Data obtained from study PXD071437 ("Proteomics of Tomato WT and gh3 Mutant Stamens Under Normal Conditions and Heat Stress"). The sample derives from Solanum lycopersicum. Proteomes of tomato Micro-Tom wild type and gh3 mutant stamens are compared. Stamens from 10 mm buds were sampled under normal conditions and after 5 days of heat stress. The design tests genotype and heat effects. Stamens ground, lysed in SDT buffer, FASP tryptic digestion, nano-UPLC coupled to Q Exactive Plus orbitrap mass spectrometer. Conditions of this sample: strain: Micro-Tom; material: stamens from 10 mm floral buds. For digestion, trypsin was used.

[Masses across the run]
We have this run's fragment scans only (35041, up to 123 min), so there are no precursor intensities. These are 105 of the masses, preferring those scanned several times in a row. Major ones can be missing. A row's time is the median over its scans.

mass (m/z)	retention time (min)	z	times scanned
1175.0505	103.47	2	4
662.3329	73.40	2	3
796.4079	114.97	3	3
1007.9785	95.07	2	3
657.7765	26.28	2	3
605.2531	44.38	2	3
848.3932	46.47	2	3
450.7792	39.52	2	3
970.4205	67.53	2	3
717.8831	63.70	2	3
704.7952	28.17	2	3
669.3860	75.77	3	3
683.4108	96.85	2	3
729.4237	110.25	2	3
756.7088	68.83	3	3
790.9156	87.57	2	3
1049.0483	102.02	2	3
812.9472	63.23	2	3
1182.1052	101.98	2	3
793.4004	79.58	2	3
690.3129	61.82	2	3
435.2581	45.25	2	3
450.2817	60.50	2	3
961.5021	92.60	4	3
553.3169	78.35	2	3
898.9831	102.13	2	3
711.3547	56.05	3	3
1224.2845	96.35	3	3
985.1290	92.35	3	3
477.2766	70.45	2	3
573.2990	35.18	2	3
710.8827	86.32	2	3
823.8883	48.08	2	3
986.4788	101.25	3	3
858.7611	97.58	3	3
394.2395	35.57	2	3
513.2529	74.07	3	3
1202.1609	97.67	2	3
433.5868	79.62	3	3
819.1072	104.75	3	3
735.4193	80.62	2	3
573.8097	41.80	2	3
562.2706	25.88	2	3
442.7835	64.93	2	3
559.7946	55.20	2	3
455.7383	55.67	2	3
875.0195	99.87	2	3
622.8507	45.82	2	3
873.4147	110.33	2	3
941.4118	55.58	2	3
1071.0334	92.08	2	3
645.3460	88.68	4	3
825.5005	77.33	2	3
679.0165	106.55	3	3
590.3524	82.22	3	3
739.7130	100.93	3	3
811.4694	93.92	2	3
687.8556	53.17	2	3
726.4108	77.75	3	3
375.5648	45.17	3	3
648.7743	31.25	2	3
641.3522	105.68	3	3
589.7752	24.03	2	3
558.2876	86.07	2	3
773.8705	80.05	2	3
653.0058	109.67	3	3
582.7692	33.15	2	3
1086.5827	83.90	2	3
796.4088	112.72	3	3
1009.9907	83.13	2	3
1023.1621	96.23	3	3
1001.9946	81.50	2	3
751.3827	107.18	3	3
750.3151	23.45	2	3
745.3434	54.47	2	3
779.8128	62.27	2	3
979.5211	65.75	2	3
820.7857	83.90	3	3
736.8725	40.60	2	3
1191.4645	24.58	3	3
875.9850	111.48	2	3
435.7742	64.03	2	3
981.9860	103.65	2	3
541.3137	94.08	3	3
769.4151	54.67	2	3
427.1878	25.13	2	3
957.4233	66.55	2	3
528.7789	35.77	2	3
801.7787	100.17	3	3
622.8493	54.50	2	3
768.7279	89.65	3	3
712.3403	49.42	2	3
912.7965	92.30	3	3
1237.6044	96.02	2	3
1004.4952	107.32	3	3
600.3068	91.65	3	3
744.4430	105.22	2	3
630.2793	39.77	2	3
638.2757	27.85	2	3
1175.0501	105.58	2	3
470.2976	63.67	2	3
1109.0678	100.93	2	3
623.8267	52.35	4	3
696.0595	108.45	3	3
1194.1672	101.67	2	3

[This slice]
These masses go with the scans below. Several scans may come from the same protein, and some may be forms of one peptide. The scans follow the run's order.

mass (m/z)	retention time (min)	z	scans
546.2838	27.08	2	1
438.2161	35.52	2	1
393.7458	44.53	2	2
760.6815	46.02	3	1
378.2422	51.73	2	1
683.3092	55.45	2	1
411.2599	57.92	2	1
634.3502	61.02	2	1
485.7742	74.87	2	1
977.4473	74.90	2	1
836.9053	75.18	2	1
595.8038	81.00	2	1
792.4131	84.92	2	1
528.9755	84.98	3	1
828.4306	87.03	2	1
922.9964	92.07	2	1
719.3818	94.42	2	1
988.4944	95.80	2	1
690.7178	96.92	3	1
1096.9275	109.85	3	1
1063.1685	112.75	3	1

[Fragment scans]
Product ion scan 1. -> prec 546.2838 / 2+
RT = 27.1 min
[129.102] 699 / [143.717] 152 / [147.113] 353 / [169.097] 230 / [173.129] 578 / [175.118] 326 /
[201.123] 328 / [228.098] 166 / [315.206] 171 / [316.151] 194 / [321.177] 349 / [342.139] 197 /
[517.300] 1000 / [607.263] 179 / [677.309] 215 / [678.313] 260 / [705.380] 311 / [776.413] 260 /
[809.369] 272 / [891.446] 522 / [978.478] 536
Annotation: {"y1 +K": 147.113, "y3 +SS": 321.177, "y5 +PV": 517.300, "y7 +ST": 705.380, "y8 +A": 776.413, "y9 +D": 891.446, "y10 +S": 978.478, "b2 +LS": 201.123, "b3 +D": 316.151, "y1-18": 129.102, "a2": 173.129}
Possible sequences:
  LSDASTPVSSK (prob. 0.99)

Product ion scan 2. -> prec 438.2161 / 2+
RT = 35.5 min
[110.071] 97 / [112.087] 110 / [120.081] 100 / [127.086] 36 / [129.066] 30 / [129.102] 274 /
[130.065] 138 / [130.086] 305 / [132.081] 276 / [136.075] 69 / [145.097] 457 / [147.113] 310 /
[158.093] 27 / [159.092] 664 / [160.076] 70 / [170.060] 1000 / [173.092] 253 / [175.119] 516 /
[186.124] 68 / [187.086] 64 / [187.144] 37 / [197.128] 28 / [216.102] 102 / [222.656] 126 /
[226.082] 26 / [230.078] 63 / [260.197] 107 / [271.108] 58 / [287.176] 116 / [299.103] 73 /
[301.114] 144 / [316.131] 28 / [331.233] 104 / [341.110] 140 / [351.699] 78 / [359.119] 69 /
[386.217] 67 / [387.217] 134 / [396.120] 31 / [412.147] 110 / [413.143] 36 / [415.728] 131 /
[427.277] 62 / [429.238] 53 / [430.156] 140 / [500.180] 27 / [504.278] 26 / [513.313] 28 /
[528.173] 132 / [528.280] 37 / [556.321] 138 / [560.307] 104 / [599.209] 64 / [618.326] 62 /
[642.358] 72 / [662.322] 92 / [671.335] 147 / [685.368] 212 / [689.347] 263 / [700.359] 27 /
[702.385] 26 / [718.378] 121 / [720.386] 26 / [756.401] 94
Annotation: {"y1 +K": 147.113, "y2 +I": 260.197, "y3 +A": 331.233, "y5 +ND": 560.307, "y6 +E": 689.347, "b2 +WE": 316.131, "y1-18": 129.102, "y1-17": 130.086, "y4-17": 429.238, "y6-18": 671.335, "b3-17": 413.143, "b4-17": 528.173, "b5-17": 599.209, "internal-NDA": 301.114, "internal-END-18": 341.110, "internal-END": 359.119, "internal-ENDA": 430.156, "immonium W": 159.092}
Possible sequences:
  WENDAIK (prob. 0.99)

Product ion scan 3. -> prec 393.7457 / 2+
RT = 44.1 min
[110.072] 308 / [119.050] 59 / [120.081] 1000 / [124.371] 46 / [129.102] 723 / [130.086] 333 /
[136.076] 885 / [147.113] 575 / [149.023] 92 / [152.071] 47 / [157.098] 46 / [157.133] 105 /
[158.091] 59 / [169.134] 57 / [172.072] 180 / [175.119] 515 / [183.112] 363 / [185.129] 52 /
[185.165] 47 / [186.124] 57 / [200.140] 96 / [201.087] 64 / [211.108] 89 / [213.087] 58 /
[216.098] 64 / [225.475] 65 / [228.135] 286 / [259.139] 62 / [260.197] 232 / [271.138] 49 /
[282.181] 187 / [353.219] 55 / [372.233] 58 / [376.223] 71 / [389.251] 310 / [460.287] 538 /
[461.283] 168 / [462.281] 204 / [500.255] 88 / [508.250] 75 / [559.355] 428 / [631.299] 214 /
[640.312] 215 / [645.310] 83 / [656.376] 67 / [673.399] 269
Annotation: {"y1 +R": 175.119, "y3 +LT": 389.251, "y4 +A": 460.287, "y5 +V": 559.355, "y6 +N": 673.399, "b2 +LN": 228.135, "y1-17": 158.091, "y2-17": 259.139, "y6-17": 656.376, "b2-17": 211.108, "a2": 200.140}
Possible sequences:
  LNVALTR (prob. 0.98)

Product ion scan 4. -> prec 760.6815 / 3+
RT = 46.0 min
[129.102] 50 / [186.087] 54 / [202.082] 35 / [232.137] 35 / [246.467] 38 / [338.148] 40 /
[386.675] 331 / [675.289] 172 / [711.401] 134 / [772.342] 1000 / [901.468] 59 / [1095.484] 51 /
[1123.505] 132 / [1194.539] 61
Annotation: {"y5": 675.289, "y5^2": 338.148, "y6 +P": 772.342, "y6^2": 386.675, "b11": 1123.505, "b12 +A": 1194.539, "a2": 129.102, "internal-GQ": 186.087, "internal-NS": 202.082}
Possible sequences:
  VGGQAETHDDLANSLPPNEC(+57.02)R (prob. 0.60)

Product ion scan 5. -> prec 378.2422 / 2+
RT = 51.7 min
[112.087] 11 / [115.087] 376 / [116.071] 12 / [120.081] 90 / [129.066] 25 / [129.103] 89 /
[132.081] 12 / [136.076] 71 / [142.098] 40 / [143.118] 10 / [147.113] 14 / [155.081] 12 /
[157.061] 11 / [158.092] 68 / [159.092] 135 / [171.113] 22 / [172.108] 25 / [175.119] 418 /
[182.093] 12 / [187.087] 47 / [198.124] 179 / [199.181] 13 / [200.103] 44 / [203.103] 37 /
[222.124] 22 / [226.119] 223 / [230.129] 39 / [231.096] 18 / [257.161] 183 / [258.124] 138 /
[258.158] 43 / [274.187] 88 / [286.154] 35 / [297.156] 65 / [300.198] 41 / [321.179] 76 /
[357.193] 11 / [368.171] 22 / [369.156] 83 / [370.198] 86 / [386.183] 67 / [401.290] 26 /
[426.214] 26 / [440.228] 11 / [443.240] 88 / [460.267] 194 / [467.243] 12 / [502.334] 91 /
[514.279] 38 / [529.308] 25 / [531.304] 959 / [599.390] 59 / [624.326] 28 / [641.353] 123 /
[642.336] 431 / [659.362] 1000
Annotation: {"y1 +R": 175.119, "y3 +LI": 401.290, "y4 +T": 502.334, "y5 +P": 599.390, "y5^2": 300.198, "y1-17": 158.092, "a2": 129.103, "immonium R-17": 112.087}
Possible sequences:
  GVPTLIR (prob. 0.60)

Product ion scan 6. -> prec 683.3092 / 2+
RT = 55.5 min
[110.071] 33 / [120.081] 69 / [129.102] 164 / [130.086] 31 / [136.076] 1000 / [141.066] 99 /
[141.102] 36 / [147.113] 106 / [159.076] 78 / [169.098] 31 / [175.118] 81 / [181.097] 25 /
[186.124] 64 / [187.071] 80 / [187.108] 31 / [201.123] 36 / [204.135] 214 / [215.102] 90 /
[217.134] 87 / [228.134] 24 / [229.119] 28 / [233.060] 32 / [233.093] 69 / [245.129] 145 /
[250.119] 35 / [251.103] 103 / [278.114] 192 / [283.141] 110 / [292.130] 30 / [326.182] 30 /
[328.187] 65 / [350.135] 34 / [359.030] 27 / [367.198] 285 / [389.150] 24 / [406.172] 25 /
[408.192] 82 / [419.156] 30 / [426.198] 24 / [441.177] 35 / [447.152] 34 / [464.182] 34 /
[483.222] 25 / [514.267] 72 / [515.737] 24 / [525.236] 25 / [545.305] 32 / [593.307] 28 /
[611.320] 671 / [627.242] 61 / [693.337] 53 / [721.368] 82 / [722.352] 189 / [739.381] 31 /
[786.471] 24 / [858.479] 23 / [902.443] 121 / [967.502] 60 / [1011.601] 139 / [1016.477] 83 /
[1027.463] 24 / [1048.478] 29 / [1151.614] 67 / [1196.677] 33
Annotation: {"y1 +K": 147.113, "y2 +G": 204.135, "y3 +Y": 367.198, "y4 +F": 514.267, "y5 +P": 611.320, "y6 +Q": 739.381, "y7 +Y": 902.443, "y8 +N": 1016.477, "b2 +AD": 187.071, "b3 +Y": 350.135, "b4 +N": 464.182, "b5 +Y": 627.242, "y1-18": 129.102, "y1-17": 130.086, "y2-18": 186.124, "y2-17": 187.108, "y6-17": 722.352, "b4-17": 447.152, "a2": 159.076, "internal-PF-28": 217.134, "internal-PF": 245.129, "internal-YN-28": 250.119, "internal-YN": 278.114, "internal-YQ": 292.130, "internal-NYQ": 406.172, "internal-PFY": 408.192, "internal-YNY": 441.177, "immonium F": 120.081, "immonium Y": 136.076}
Possible sequences:
  ADYNYQPFYGK (prob. 0.99)

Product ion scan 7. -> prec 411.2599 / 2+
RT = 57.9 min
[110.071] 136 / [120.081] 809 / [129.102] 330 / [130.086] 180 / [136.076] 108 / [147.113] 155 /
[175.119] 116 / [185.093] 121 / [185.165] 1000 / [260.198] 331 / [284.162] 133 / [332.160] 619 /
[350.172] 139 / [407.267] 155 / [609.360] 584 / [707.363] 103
Annotation: {"y1 +K": 147.113, "y2 +L": 260.198, "y3 +F": 407.267, "y5 +TT": 609.360, "y1-18": 129.102, "y1-17": 130.086, "a2": 185.165, "internal-TTF-18": 332.160, "internal-TTF": 350.172, "immonium F": 120.081}
Possible sequences:
  LVTTFLK (prob. 0.50)
  IVTTFLK (prob. 0.50)
These differ only by I and L, which have the same mass.

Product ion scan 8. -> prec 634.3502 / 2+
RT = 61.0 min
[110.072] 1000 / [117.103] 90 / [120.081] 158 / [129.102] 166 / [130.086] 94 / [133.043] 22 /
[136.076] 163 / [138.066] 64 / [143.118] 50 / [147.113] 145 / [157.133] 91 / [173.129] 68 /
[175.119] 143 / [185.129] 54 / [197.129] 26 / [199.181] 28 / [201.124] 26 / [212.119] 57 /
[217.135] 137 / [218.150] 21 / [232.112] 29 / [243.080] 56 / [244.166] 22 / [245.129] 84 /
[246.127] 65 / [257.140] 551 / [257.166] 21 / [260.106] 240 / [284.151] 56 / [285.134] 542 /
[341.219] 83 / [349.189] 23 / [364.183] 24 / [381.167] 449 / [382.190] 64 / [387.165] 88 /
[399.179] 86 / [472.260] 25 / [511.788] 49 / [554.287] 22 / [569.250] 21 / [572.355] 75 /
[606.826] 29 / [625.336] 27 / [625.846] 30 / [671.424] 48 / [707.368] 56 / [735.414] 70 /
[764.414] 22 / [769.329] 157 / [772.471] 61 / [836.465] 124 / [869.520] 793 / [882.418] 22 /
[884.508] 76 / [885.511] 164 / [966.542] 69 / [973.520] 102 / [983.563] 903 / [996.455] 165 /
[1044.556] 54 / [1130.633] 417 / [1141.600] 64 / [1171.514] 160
Annotation: {"y1 +R": 175.119, "y5": 572.355, "y6 +V": 671.424, "y7 +T": 772.471, "y8 +P": 869.520, "y9 +N": 983.563, "y10 +F": 1130.633, "b2 +HF": 285.134, "b3 +N": 399.179, "y9-17": 966.542, "b3-18": 381.167, "a2": 257.140, "prec-18^2": 625.336, "internal-TV-28": 173.129, "internal-TV": 201.124, "internal-LNL": 341.219, "immonium H": 110.072, "immonium F": 120.081}
Possible sequences:
  HFNPTVLNLGR (prob. 0.99)

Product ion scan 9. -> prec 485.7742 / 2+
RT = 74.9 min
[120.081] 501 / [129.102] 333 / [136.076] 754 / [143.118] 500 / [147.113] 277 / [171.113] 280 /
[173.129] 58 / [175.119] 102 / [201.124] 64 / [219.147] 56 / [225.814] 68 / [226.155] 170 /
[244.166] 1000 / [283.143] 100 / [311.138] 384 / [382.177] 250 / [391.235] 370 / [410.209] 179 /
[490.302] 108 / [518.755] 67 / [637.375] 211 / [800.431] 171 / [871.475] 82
Annotation: {"y1 +K": 147.113, "y2 +P": 244.166, "y3 +F": 391.235, "y4 +V": 490.302, "y5 +F": 637.375, "y6 +Y": 800.431, "y7 +A": 871.475, "b2 +VA": 171.113, "y1-18": 129.102, "y2-18": 226.155, "a2": 143.118, "internal-YF-28": 283.143, "internal-YF": 311.138, "internal-AYF": 382.177, "internal-YFV": 410.209, "immonium F": 120.081, "immonium Y": 136.076}
Possible sequences:
  VAYFVFPK (prob. 0.99)

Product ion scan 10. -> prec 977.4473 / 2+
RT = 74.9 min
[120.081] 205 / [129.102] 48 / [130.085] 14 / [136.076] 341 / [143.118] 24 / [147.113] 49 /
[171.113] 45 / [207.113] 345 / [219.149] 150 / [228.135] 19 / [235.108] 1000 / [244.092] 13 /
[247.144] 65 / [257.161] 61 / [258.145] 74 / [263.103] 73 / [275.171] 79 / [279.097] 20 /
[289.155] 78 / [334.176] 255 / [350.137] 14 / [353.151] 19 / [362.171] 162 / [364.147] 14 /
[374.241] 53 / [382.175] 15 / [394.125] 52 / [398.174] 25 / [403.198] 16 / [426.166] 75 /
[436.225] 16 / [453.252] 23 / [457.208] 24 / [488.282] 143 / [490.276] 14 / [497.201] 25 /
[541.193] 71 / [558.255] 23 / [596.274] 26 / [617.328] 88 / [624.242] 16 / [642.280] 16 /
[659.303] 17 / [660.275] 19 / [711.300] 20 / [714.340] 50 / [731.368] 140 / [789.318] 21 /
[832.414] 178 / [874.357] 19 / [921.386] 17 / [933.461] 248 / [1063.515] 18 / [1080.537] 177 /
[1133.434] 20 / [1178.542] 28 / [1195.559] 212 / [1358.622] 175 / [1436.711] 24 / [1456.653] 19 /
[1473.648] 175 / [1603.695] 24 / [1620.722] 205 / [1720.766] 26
Annotation: {"y1 +K": 147.113, "y2 +Q": 275.171, "y3 +V": 374.241, "y4 +N": 488.282, "y5 +E": 617.328, "y6 +N": 731.368, "y7 +T": 832.414, "y8 +T": 933.461, "y9 +F": 1080.537, "y10 +D": 1195.559, "y11 +Y": 1358.622, "y12 +D": 1473.648, "y13 +F": 1620.722, "b2 +YA": 235.108, "b3 +V": 334.176, "b5 +FD": 596.274, "b7 +YD": 874.357, "y1-18": 129.102, "y1-17": 130.085, "y2-18": 257.161, "y2-17": 258.145, "y6-17": 714.340, "y9-17": 1063.515, "y10-17": 1178.542, "y13-17": 1603.695, "a2": 207.113, "internal-AV-28": 143.118, "internal-AV": 171.113, "internal-VF-28": 219.149, "internal-VQ": 228.135, "internal-NE": 244.092, "internal-VF": 247.144, "internal-FD": 263.103, "internal-DY": 279.097, "internal-VFD": 362.171, "internal-DFT": 364.147, "internal-DYD": 394.125, "internal-FDY": 426.166, "internal-FDYD": 541.193, "immonium F": 120.081, "immonium Y": 136.076}
Possible sequences:
  YAVFDYDFTTNENVQK (prob. 0.99)

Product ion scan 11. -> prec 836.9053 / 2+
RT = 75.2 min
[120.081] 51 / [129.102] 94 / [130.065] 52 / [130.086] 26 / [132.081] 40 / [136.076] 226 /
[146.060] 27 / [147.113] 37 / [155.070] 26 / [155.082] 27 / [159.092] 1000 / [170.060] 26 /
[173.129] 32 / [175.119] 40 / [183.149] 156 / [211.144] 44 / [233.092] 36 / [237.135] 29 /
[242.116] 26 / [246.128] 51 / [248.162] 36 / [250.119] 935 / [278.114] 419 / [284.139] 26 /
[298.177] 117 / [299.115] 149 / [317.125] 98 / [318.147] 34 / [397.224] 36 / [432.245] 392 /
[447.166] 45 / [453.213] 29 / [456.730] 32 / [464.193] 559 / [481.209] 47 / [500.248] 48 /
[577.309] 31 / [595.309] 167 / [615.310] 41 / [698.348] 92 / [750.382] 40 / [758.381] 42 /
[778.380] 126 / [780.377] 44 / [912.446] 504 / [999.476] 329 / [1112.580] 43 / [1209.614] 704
Annotation: {"y1 +K": 147.113, "y2 +T": 248.162, "y4 +PS": 432.245, "y5 +Y": 595.309, "y8 +PGY": 912.446, "y8^2": 456.730, "y9 +S": 999.476, "y9^2": 500.248, "y11 +PI": 1209.614, "y12^2 +W": 698.348, "b2 +NY": 278.114, "b3 +W": 464.193, "y1-18": 129.102, "y1-17": 130.086, "b3-17": 447.166, "a2": 250.119, "internal-PG": 155.082, "internal-PI-28": 183.149, "internal-PI": 211.144, "internal-SPG": 242.116, "internal-WP": 284.139, "internal-PIS": 298.177, "internal-PGY": 318.147, "internal-WPI": 397.224, "internal-PGYY": 481.209, "internal-PISPGY": 615.310, "immonium Y": 136.076, "immonium W": 159.092}
Possible sequences:
  NYWPISPGYYPSTK (prob. 0.99)

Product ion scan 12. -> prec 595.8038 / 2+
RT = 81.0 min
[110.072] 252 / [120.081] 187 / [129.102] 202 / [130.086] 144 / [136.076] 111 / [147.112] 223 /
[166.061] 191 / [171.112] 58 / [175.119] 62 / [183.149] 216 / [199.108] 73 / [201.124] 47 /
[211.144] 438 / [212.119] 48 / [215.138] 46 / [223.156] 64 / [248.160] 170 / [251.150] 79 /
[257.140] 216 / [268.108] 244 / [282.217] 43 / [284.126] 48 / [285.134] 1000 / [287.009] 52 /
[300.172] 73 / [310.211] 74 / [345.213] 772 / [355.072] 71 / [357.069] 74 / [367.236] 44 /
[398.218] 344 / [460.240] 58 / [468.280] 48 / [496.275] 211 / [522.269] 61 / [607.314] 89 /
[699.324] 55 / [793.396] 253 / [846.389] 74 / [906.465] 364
Annotation: {"y1 +K": 147.112, "y2 +T": 248.160, "y3 +P": 345.213, "y4 +D": 460.240, "y5 +F": 607.314, "y7 +LW": 906.465, "y8^2 +H": 522.269, "b2 +FH": 285.134, "b3 +L": 398.218, "b6 +WFD": 846.389, "y1-18": 129.102, "y1-17": 130.086, "a2": 257.140, "internal-PT-28": 171.112, "internal-PT": 199.108, "internal-HL-28": 223.156, "internal-HL": 251.150, "internal-LW": 300.172, "immonium H": 110.072, "immonium F": 120.081}
Possible sequences:
  FHLWFDPTK (prob. 0.99)

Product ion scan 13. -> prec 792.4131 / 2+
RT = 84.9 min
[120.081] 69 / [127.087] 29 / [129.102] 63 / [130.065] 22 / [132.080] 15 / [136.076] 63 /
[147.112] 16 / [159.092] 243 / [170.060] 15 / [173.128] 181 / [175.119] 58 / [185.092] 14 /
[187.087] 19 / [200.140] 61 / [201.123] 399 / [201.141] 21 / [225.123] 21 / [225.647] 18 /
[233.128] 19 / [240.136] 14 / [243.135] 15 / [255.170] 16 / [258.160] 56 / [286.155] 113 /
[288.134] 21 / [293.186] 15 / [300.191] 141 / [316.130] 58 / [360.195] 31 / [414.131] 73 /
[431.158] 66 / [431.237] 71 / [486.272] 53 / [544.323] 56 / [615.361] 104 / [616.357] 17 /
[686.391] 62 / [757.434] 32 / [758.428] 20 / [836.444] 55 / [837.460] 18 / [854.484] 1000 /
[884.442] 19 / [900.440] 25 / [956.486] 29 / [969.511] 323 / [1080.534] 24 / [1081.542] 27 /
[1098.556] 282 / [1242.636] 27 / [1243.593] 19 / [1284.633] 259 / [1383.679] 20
Annotation: {"y1 +R": 175.119, "y3 +NA": 360.195, "y4 +A": 431.237, "y5 +L": 544.323, "y6 +A": 615.361, "y7 +A": 686.391, "y8 +A": 757.434, "y9 +P": 854.484, "y10 +D": 969.511, "y11 +E": 1098.556, "y12 +W": 1284.633, "b2 +SL": 201.123, "b3 +V": 300.191, "b4 +W": 486.272, "y9-17": 837.460, "y11-18": 1080.534, "y11-17": 1081.542, "a2": 173.128, "internal-PAA": 240.136, "internal-VW-28": 258.160, "internal-VW": 286.155, "internal-WE-28": 288.134, "internal-WE": 316.130, "internal-WED": 431.158, "immonium W": 159.092}
Possible sequences:
  SLVWEDPAAALANAR (prob. 0.99)

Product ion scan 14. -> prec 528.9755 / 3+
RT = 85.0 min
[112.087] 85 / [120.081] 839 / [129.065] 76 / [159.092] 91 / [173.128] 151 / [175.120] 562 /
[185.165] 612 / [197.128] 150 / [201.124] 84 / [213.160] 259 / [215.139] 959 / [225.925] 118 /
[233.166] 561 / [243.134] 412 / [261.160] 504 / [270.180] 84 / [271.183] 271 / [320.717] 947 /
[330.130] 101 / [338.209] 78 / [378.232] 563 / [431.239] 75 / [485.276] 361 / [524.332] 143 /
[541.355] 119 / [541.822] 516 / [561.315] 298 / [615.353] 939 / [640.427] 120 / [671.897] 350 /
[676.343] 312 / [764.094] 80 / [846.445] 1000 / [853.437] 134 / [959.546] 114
Annotation: {"y1 +R": 175.120, "y4 +PIR": 541.355, "y4^2": 271.183, "y5 +V": 640.427, "y5^2": 320.717, "y6^2 +D": 378.232, "y8^2 +VD": 485.276, "y9^2 +L": 541.822, "y10^2 +F": 615.353, "y11^2 +I": 671.897, "b2 +EI": 243.134, "y4-17": 524.332, "b3-18": 338.209, "a2": 215.139, "internal-LV-28": 185.165, "internal-VP": 197.128, "internal-LV": 213.160, "internal-IF-28": 233.166, "internal-IF": 261.160, "internal-VDD": 330.130, "immonium R-17": 112.087, "immonium F": 120.081}
Possible sequences:
  EIIFLVDDVPIRR (prob. 0.99)

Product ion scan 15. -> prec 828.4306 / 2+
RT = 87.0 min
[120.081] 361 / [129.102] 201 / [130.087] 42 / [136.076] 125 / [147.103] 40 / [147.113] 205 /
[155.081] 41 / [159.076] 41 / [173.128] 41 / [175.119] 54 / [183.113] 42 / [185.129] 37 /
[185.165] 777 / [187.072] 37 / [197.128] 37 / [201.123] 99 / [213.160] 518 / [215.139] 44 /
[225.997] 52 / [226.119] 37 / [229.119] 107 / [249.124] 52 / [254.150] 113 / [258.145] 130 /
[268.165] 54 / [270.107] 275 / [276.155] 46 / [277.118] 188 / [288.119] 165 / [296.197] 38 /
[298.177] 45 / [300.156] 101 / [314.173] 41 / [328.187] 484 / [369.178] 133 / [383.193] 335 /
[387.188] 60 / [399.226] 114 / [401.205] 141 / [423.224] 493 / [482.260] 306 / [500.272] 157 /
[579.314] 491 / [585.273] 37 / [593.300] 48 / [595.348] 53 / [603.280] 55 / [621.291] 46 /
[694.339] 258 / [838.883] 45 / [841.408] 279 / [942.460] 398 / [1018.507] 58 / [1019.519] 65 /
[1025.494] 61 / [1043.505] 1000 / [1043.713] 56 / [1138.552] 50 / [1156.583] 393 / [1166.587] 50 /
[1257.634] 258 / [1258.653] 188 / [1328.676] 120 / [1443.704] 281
Annotation: {"y1 +K": 147.113, "y2 +E": 276.155, "y3 +F": 423.224, "y5 +GV": 579.314, "y6 +D": 694.339, "y7 +F": 841.408, "y8 +T": 942.460, "y9 +T": 1043.505, "y10 +I": 1156.583, "y11 +T": 1257.634, "y12 +A": 1328.676, "y13 +D": 1443.704, "b2 +VL": 213.160, "b3 +D": 328.187, "b4 +A": 399.226, "b5 +T": 500.272, "y1-18": 129.102, "y1-17": 130.087, "y2-18": 258.145, "y9-18": 1025.494, "b5-18": 482.260, "b6-18": 595.348, "a2": 185.165, "internal-DA-28": 159.076, "internal-DA": 187.072, "internal-TI-18": 197.128, "internal-LD-28": 201.123, "internal-TI": 215.139, "internal-LD": 229.119, "internal-TF": 249.124, "internal-DAT-18": 270.107, "internal-FE": 277.118, "internal-DAT": 288.119, "internal-LDA": 300.156, "internal-LDAT": 401.205, "immonium F": 120.081}
Possible sequences:
  VLDATITTFDGVFEK (prob. 0.99)

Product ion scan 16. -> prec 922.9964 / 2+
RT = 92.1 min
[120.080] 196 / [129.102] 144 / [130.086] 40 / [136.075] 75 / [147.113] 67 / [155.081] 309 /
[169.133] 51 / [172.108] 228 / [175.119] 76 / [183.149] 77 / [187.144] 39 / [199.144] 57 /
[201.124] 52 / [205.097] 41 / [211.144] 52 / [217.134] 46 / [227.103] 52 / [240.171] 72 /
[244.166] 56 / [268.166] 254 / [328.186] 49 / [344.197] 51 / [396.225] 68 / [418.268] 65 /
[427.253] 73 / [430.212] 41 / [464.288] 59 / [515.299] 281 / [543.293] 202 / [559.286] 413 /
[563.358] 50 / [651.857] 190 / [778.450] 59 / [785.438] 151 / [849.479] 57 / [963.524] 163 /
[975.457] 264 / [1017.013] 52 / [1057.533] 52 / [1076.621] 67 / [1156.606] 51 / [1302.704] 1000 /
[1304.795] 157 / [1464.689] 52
Annotation: {"y1 +K": 147.113, "y4 +FAV": 464.288, "y5 +V": 563.358, "y7 +SQ": 778.450, "y8 +A": 849.479, "y9 +N": 963.524, "y10 +L": 1076.621, "y12 +PE": 1302.704, "y12^2": 651.857, "y15^2 +PGL": 785.438, "b2 +FG": 205.097, "b5 +APG": 430.212, "b6 +L": 543.293, "y1-18": 129.102, "y1-17": 130.086, "a6": 515.299, "internal-PG": 155.081, "internal-LP-28": 183.149, "internal-LP": 211.144, "internal-PE": 227.103, "internal-PGL": 268.166, "immonium F": 120.080}
Possible sequences:
  FGAPGLPELNASQVFAVK (prob. 0.99)

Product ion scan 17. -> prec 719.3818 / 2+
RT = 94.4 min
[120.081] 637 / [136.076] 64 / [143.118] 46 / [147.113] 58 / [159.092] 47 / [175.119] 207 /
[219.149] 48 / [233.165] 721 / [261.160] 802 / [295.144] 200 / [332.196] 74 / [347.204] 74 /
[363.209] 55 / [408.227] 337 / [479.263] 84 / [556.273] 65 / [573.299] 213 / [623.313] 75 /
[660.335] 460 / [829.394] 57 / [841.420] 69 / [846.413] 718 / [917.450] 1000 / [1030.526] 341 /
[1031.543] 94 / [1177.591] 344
Annotation: {"y1 +R": 175.119, "y3 +TA": 347.204, "y5 +PE": 573.299, "y6 +S": 660.335, "y7 +W": 846.413, "y8 +A": 917.450, "y9 +I": 1030.526, "y10 +F": 1177.591, "b2 +IF": 261.160, "b3 +F": 408.227, "y5-17": 556.273, "y7-17": 829.394, "a2": 233.165, "internal-FF": 295.144, "internal-FIA": 332.196, "internal-FFIA": 479.263, "immonium F": 120.081, "immonium W": 159.092}
Possible sequences:
  IFFIAWSPETAR (prob. 0.99)

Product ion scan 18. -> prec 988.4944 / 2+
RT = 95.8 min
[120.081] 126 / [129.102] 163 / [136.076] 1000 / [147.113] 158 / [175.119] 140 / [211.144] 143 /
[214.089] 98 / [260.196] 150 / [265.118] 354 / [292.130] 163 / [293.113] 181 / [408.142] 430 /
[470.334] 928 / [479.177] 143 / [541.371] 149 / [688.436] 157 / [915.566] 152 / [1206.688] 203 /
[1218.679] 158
Annotation: {"y1 +K": 147.113, "y2 +I": 260.196, "y4 +PL": 470.334, "y5 +A": 541.371, "y6 +F": 688.436, "y8 +NI": 915.566, "y10 +YQ": 1206.688, "b2 +YE": 293.113, "b3 +D": 408.142, "b4 +A": 479.177, "y1-18": 129.102, "a2": 265.118, "internal-PL": 211.144, "internal-YQ": 292.130, "immonium F": 120.081, "immonium Y": 136.076}
Possible sequences:
  YEDAYQYQNIFAPLIK (prob. 0.99)

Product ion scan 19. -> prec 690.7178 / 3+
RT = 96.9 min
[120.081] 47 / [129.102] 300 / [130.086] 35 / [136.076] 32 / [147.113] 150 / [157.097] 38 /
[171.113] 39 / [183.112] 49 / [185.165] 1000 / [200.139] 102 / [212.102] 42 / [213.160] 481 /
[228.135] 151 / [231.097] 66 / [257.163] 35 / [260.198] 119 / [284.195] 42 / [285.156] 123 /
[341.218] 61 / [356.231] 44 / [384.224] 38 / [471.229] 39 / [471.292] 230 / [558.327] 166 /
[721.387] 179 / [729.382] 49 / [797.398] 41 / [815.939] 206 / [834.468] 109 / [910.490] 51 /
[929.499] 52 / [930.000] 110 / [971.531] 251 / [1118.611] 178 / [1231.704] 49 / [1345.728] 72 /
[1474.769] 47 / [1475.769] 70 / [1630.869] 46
Annotation: {"y1 +K": 147.113, "y2 +L": 260.198, "y4 +PN": 471.292, "y5 +S": 558.327, "y6 +Y": 721.387, "y7 +L": 834.468, "y8 +H": 971.531, "y9 +F": 1118.611, "y11 +NL": 1345.728, "y12 +E": 1474.769, "y14 +GV": 1630.869, "y14^2": 815.939, "y17^2 +AGV": 929.499, "b2 +LV": 213.160, "b3 +A": 284.195, "b4 +G": 341.218, "y1-18": 129.102, "y1-17": 130.086, "y3-18": 356.231, "y12-17^2": 729.382, "a2": 185.165, "internal-GV": 157.097, "internal-VA": 171.113, "internal-NL-28": 200.139, "internal-PN": 212.102, "internal-NL": 228.135, "internal-AGVG": 285.156, "immonium F": 120.081, "immonium Y": 136.076, "y17^2 isotope": 930.000, "y12 isotope": 1475.769}
Possible sequences:
  LVAGVGVENLFHLYSPNLK (prob. 0.99)

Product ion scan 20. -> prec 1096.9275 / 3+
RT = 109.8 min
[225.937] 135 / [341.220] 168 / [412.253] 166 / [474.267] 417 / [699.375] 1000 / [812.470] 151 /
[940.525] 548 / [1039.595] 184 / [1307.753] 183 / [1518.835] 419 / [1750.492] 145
Annotation: {"y4": 474.267, "y6 +PQ": 699.375, "y7 +L": 812.470, "y8 +Q": 940.525, "y9 +V": 1039.595, "y14": 1518.835, "b3 +LVQ": 341.220, "b4 +A": 412.253}
Possible sequences:
  LVQAIADALFNLPSTESPDGPLVQLPQPTTR (prob. 0.90)

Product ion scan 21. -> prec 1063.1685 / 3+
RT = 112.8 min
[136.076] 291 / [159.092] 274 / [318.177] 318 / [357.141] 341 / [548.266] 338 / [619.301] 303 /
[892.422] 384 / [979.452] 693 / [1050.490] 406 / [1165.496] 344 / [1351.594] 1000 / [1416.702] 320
Annotation: {"y3 +NGK": 318.177, "y5 +TE": 548.266, "y6 +A": 619.301, "y8 +SW": 892.422, "y9 +S": 979.452, "y10 +A": 1050.490, "y11 +D": 1165.496, "y12 +W": 1351.594, "b4-18": 357.141, "immonium Y": 136.076, "immonium W": 159.092}
Possible sequences:
  SDATFPLRPMWLYGSIWDASSWATENGK isolated at M+1 (prob. 0.90)

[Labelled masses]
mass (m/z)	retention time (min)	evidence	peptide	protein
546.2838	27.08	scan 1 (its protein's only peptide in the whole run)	LSDASTPVSSK	DNA topoisomerase I (A0A3Q7HDM5) (rests on one peptide)
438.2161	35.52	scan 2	WENDAIK	Thioredoxin-like protein Clot (A0A3Q7IET1)
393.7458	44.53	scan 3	LNVALTR	Uncharacterized protein (A0A3Q7HHQ5)
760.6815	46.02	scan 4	VGGQAETHDDLANSLPPNEC(+57.02)R (uncertain)	ADF-H domain-containing protein (A0A3Q7EL39), if the peptide is right
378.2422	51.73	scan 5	GVPTLIR (uncertain)	Thioredoxin-like protein Clot (A0A3Q7IET1), if the peptide is right
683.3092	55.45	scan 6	ADYNYQPFYGK	Xyloglucan endotransglucosylase/hydrolase (A0A3Q7HWC3)
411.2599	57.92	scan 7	LVTTFLK (I or L uncertain)	Uncharacterized protein (A0A3Q7HHQ5)
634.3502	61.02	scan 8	HFNPTVLNLGR	Uncharacterized protein (A0A3Q7HX59)
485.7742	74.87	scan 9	VAYFVFPK	Uncharacterized protein (A0A3Q7HHQ5)
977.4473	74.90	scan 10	YAVFDYDFTTNENVQK	ADF-H domain-containing protein (A0A3Q7EL39)
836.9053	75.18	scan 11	NYWPISPGYYPSTK	Xyloglucan endotransglucosylase/hydrolase (A0A3Q7HWC3)
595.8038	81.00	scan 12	FHLWFDPTK	Xyloglucan endotransglucosylase/hydrolase (A0A3Q7HWC3)
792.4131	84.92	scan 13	SLVWEDPAAALANAR	Uncharacterized protein (A0A3Q7HX59)
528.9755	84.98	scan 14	EIIFLVDDVPIRR	Xyloglucan endotransglucosylase/hydrolase (A0A3Q7HWC3)
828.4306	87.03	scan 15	VLDATITTFDGVFEK	Thioredoxin-like protein Clot (A0A3Q7IET1)
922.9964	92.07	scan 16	FGAPGLPELNASQVFAVK	Uncharacterized protein (A0A3Q7HHQ5)
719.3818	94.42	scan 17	IFFIAWSPETAR	ADF-H domain-containing protein (A0A3Q7EL39)
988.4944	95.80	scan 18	YEDAYQYQNIFAPLIK	Uncharacterized protein (A0A3Q7HHQ5)
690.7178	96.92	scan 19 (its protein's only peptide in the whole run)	LVAGVGVENLFHLYSPNLK	Putative L19 ribosomal protein (A1X876) (rests on one peptide)
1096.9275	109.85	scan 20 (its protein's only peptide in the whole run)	LVQAIADALFNLPSTESPDGPLVQLPQPTTR	Ribosome biogenesis regulatory protein (A0A3Q7J212) (rests on one peptide)
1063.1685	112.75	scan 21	SDATFPLRPMWLYGSIWDASSWATENGK isolated at M+1	Xyloglucan endotransglucosylase/hydrolase (A0A3Q7HWC3)

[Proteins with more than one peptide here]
- Scans 2 and 15: 2 peptides of Thioredoxin-like protein Clot (LOC101259890, A0A3Q7IET1). These scans cover residues 5-19 and 105-111 of its 132 residues. Scan 5 may belong here too.
- Scans 3, 7, 9, 16 and 18: 5 peptides of Uncharacterized protein (A0A3Q7HHQ5). These scans cover residues 378-393, 424-431, 544-561, 859-865 and 942-948 of its 1085 residues.
- Scans 6, 11, 12, 14 and 21: 5 peptides of Xyloglucan endotransglucosylase/hydrolase (A0A3Q7HWC3). These scans cover residues 22-35, 153-161, 174-186, 191-218 and 221-231 of its 298 residues.
- Scans 8 and 13: 2 peptides of Uncharacterized protein (A0A3Q7HX59). These scans cover residues 38-52 and 99-109 of its 148 residues.
- Scans 10 and 17: 2 peptides of ADF-H domain-containing protein (LOC101268141, A0A3Q7EL39). These scans cover residues 65-80 and 83-94 of its 137 residues. Scan 4 may belong here too.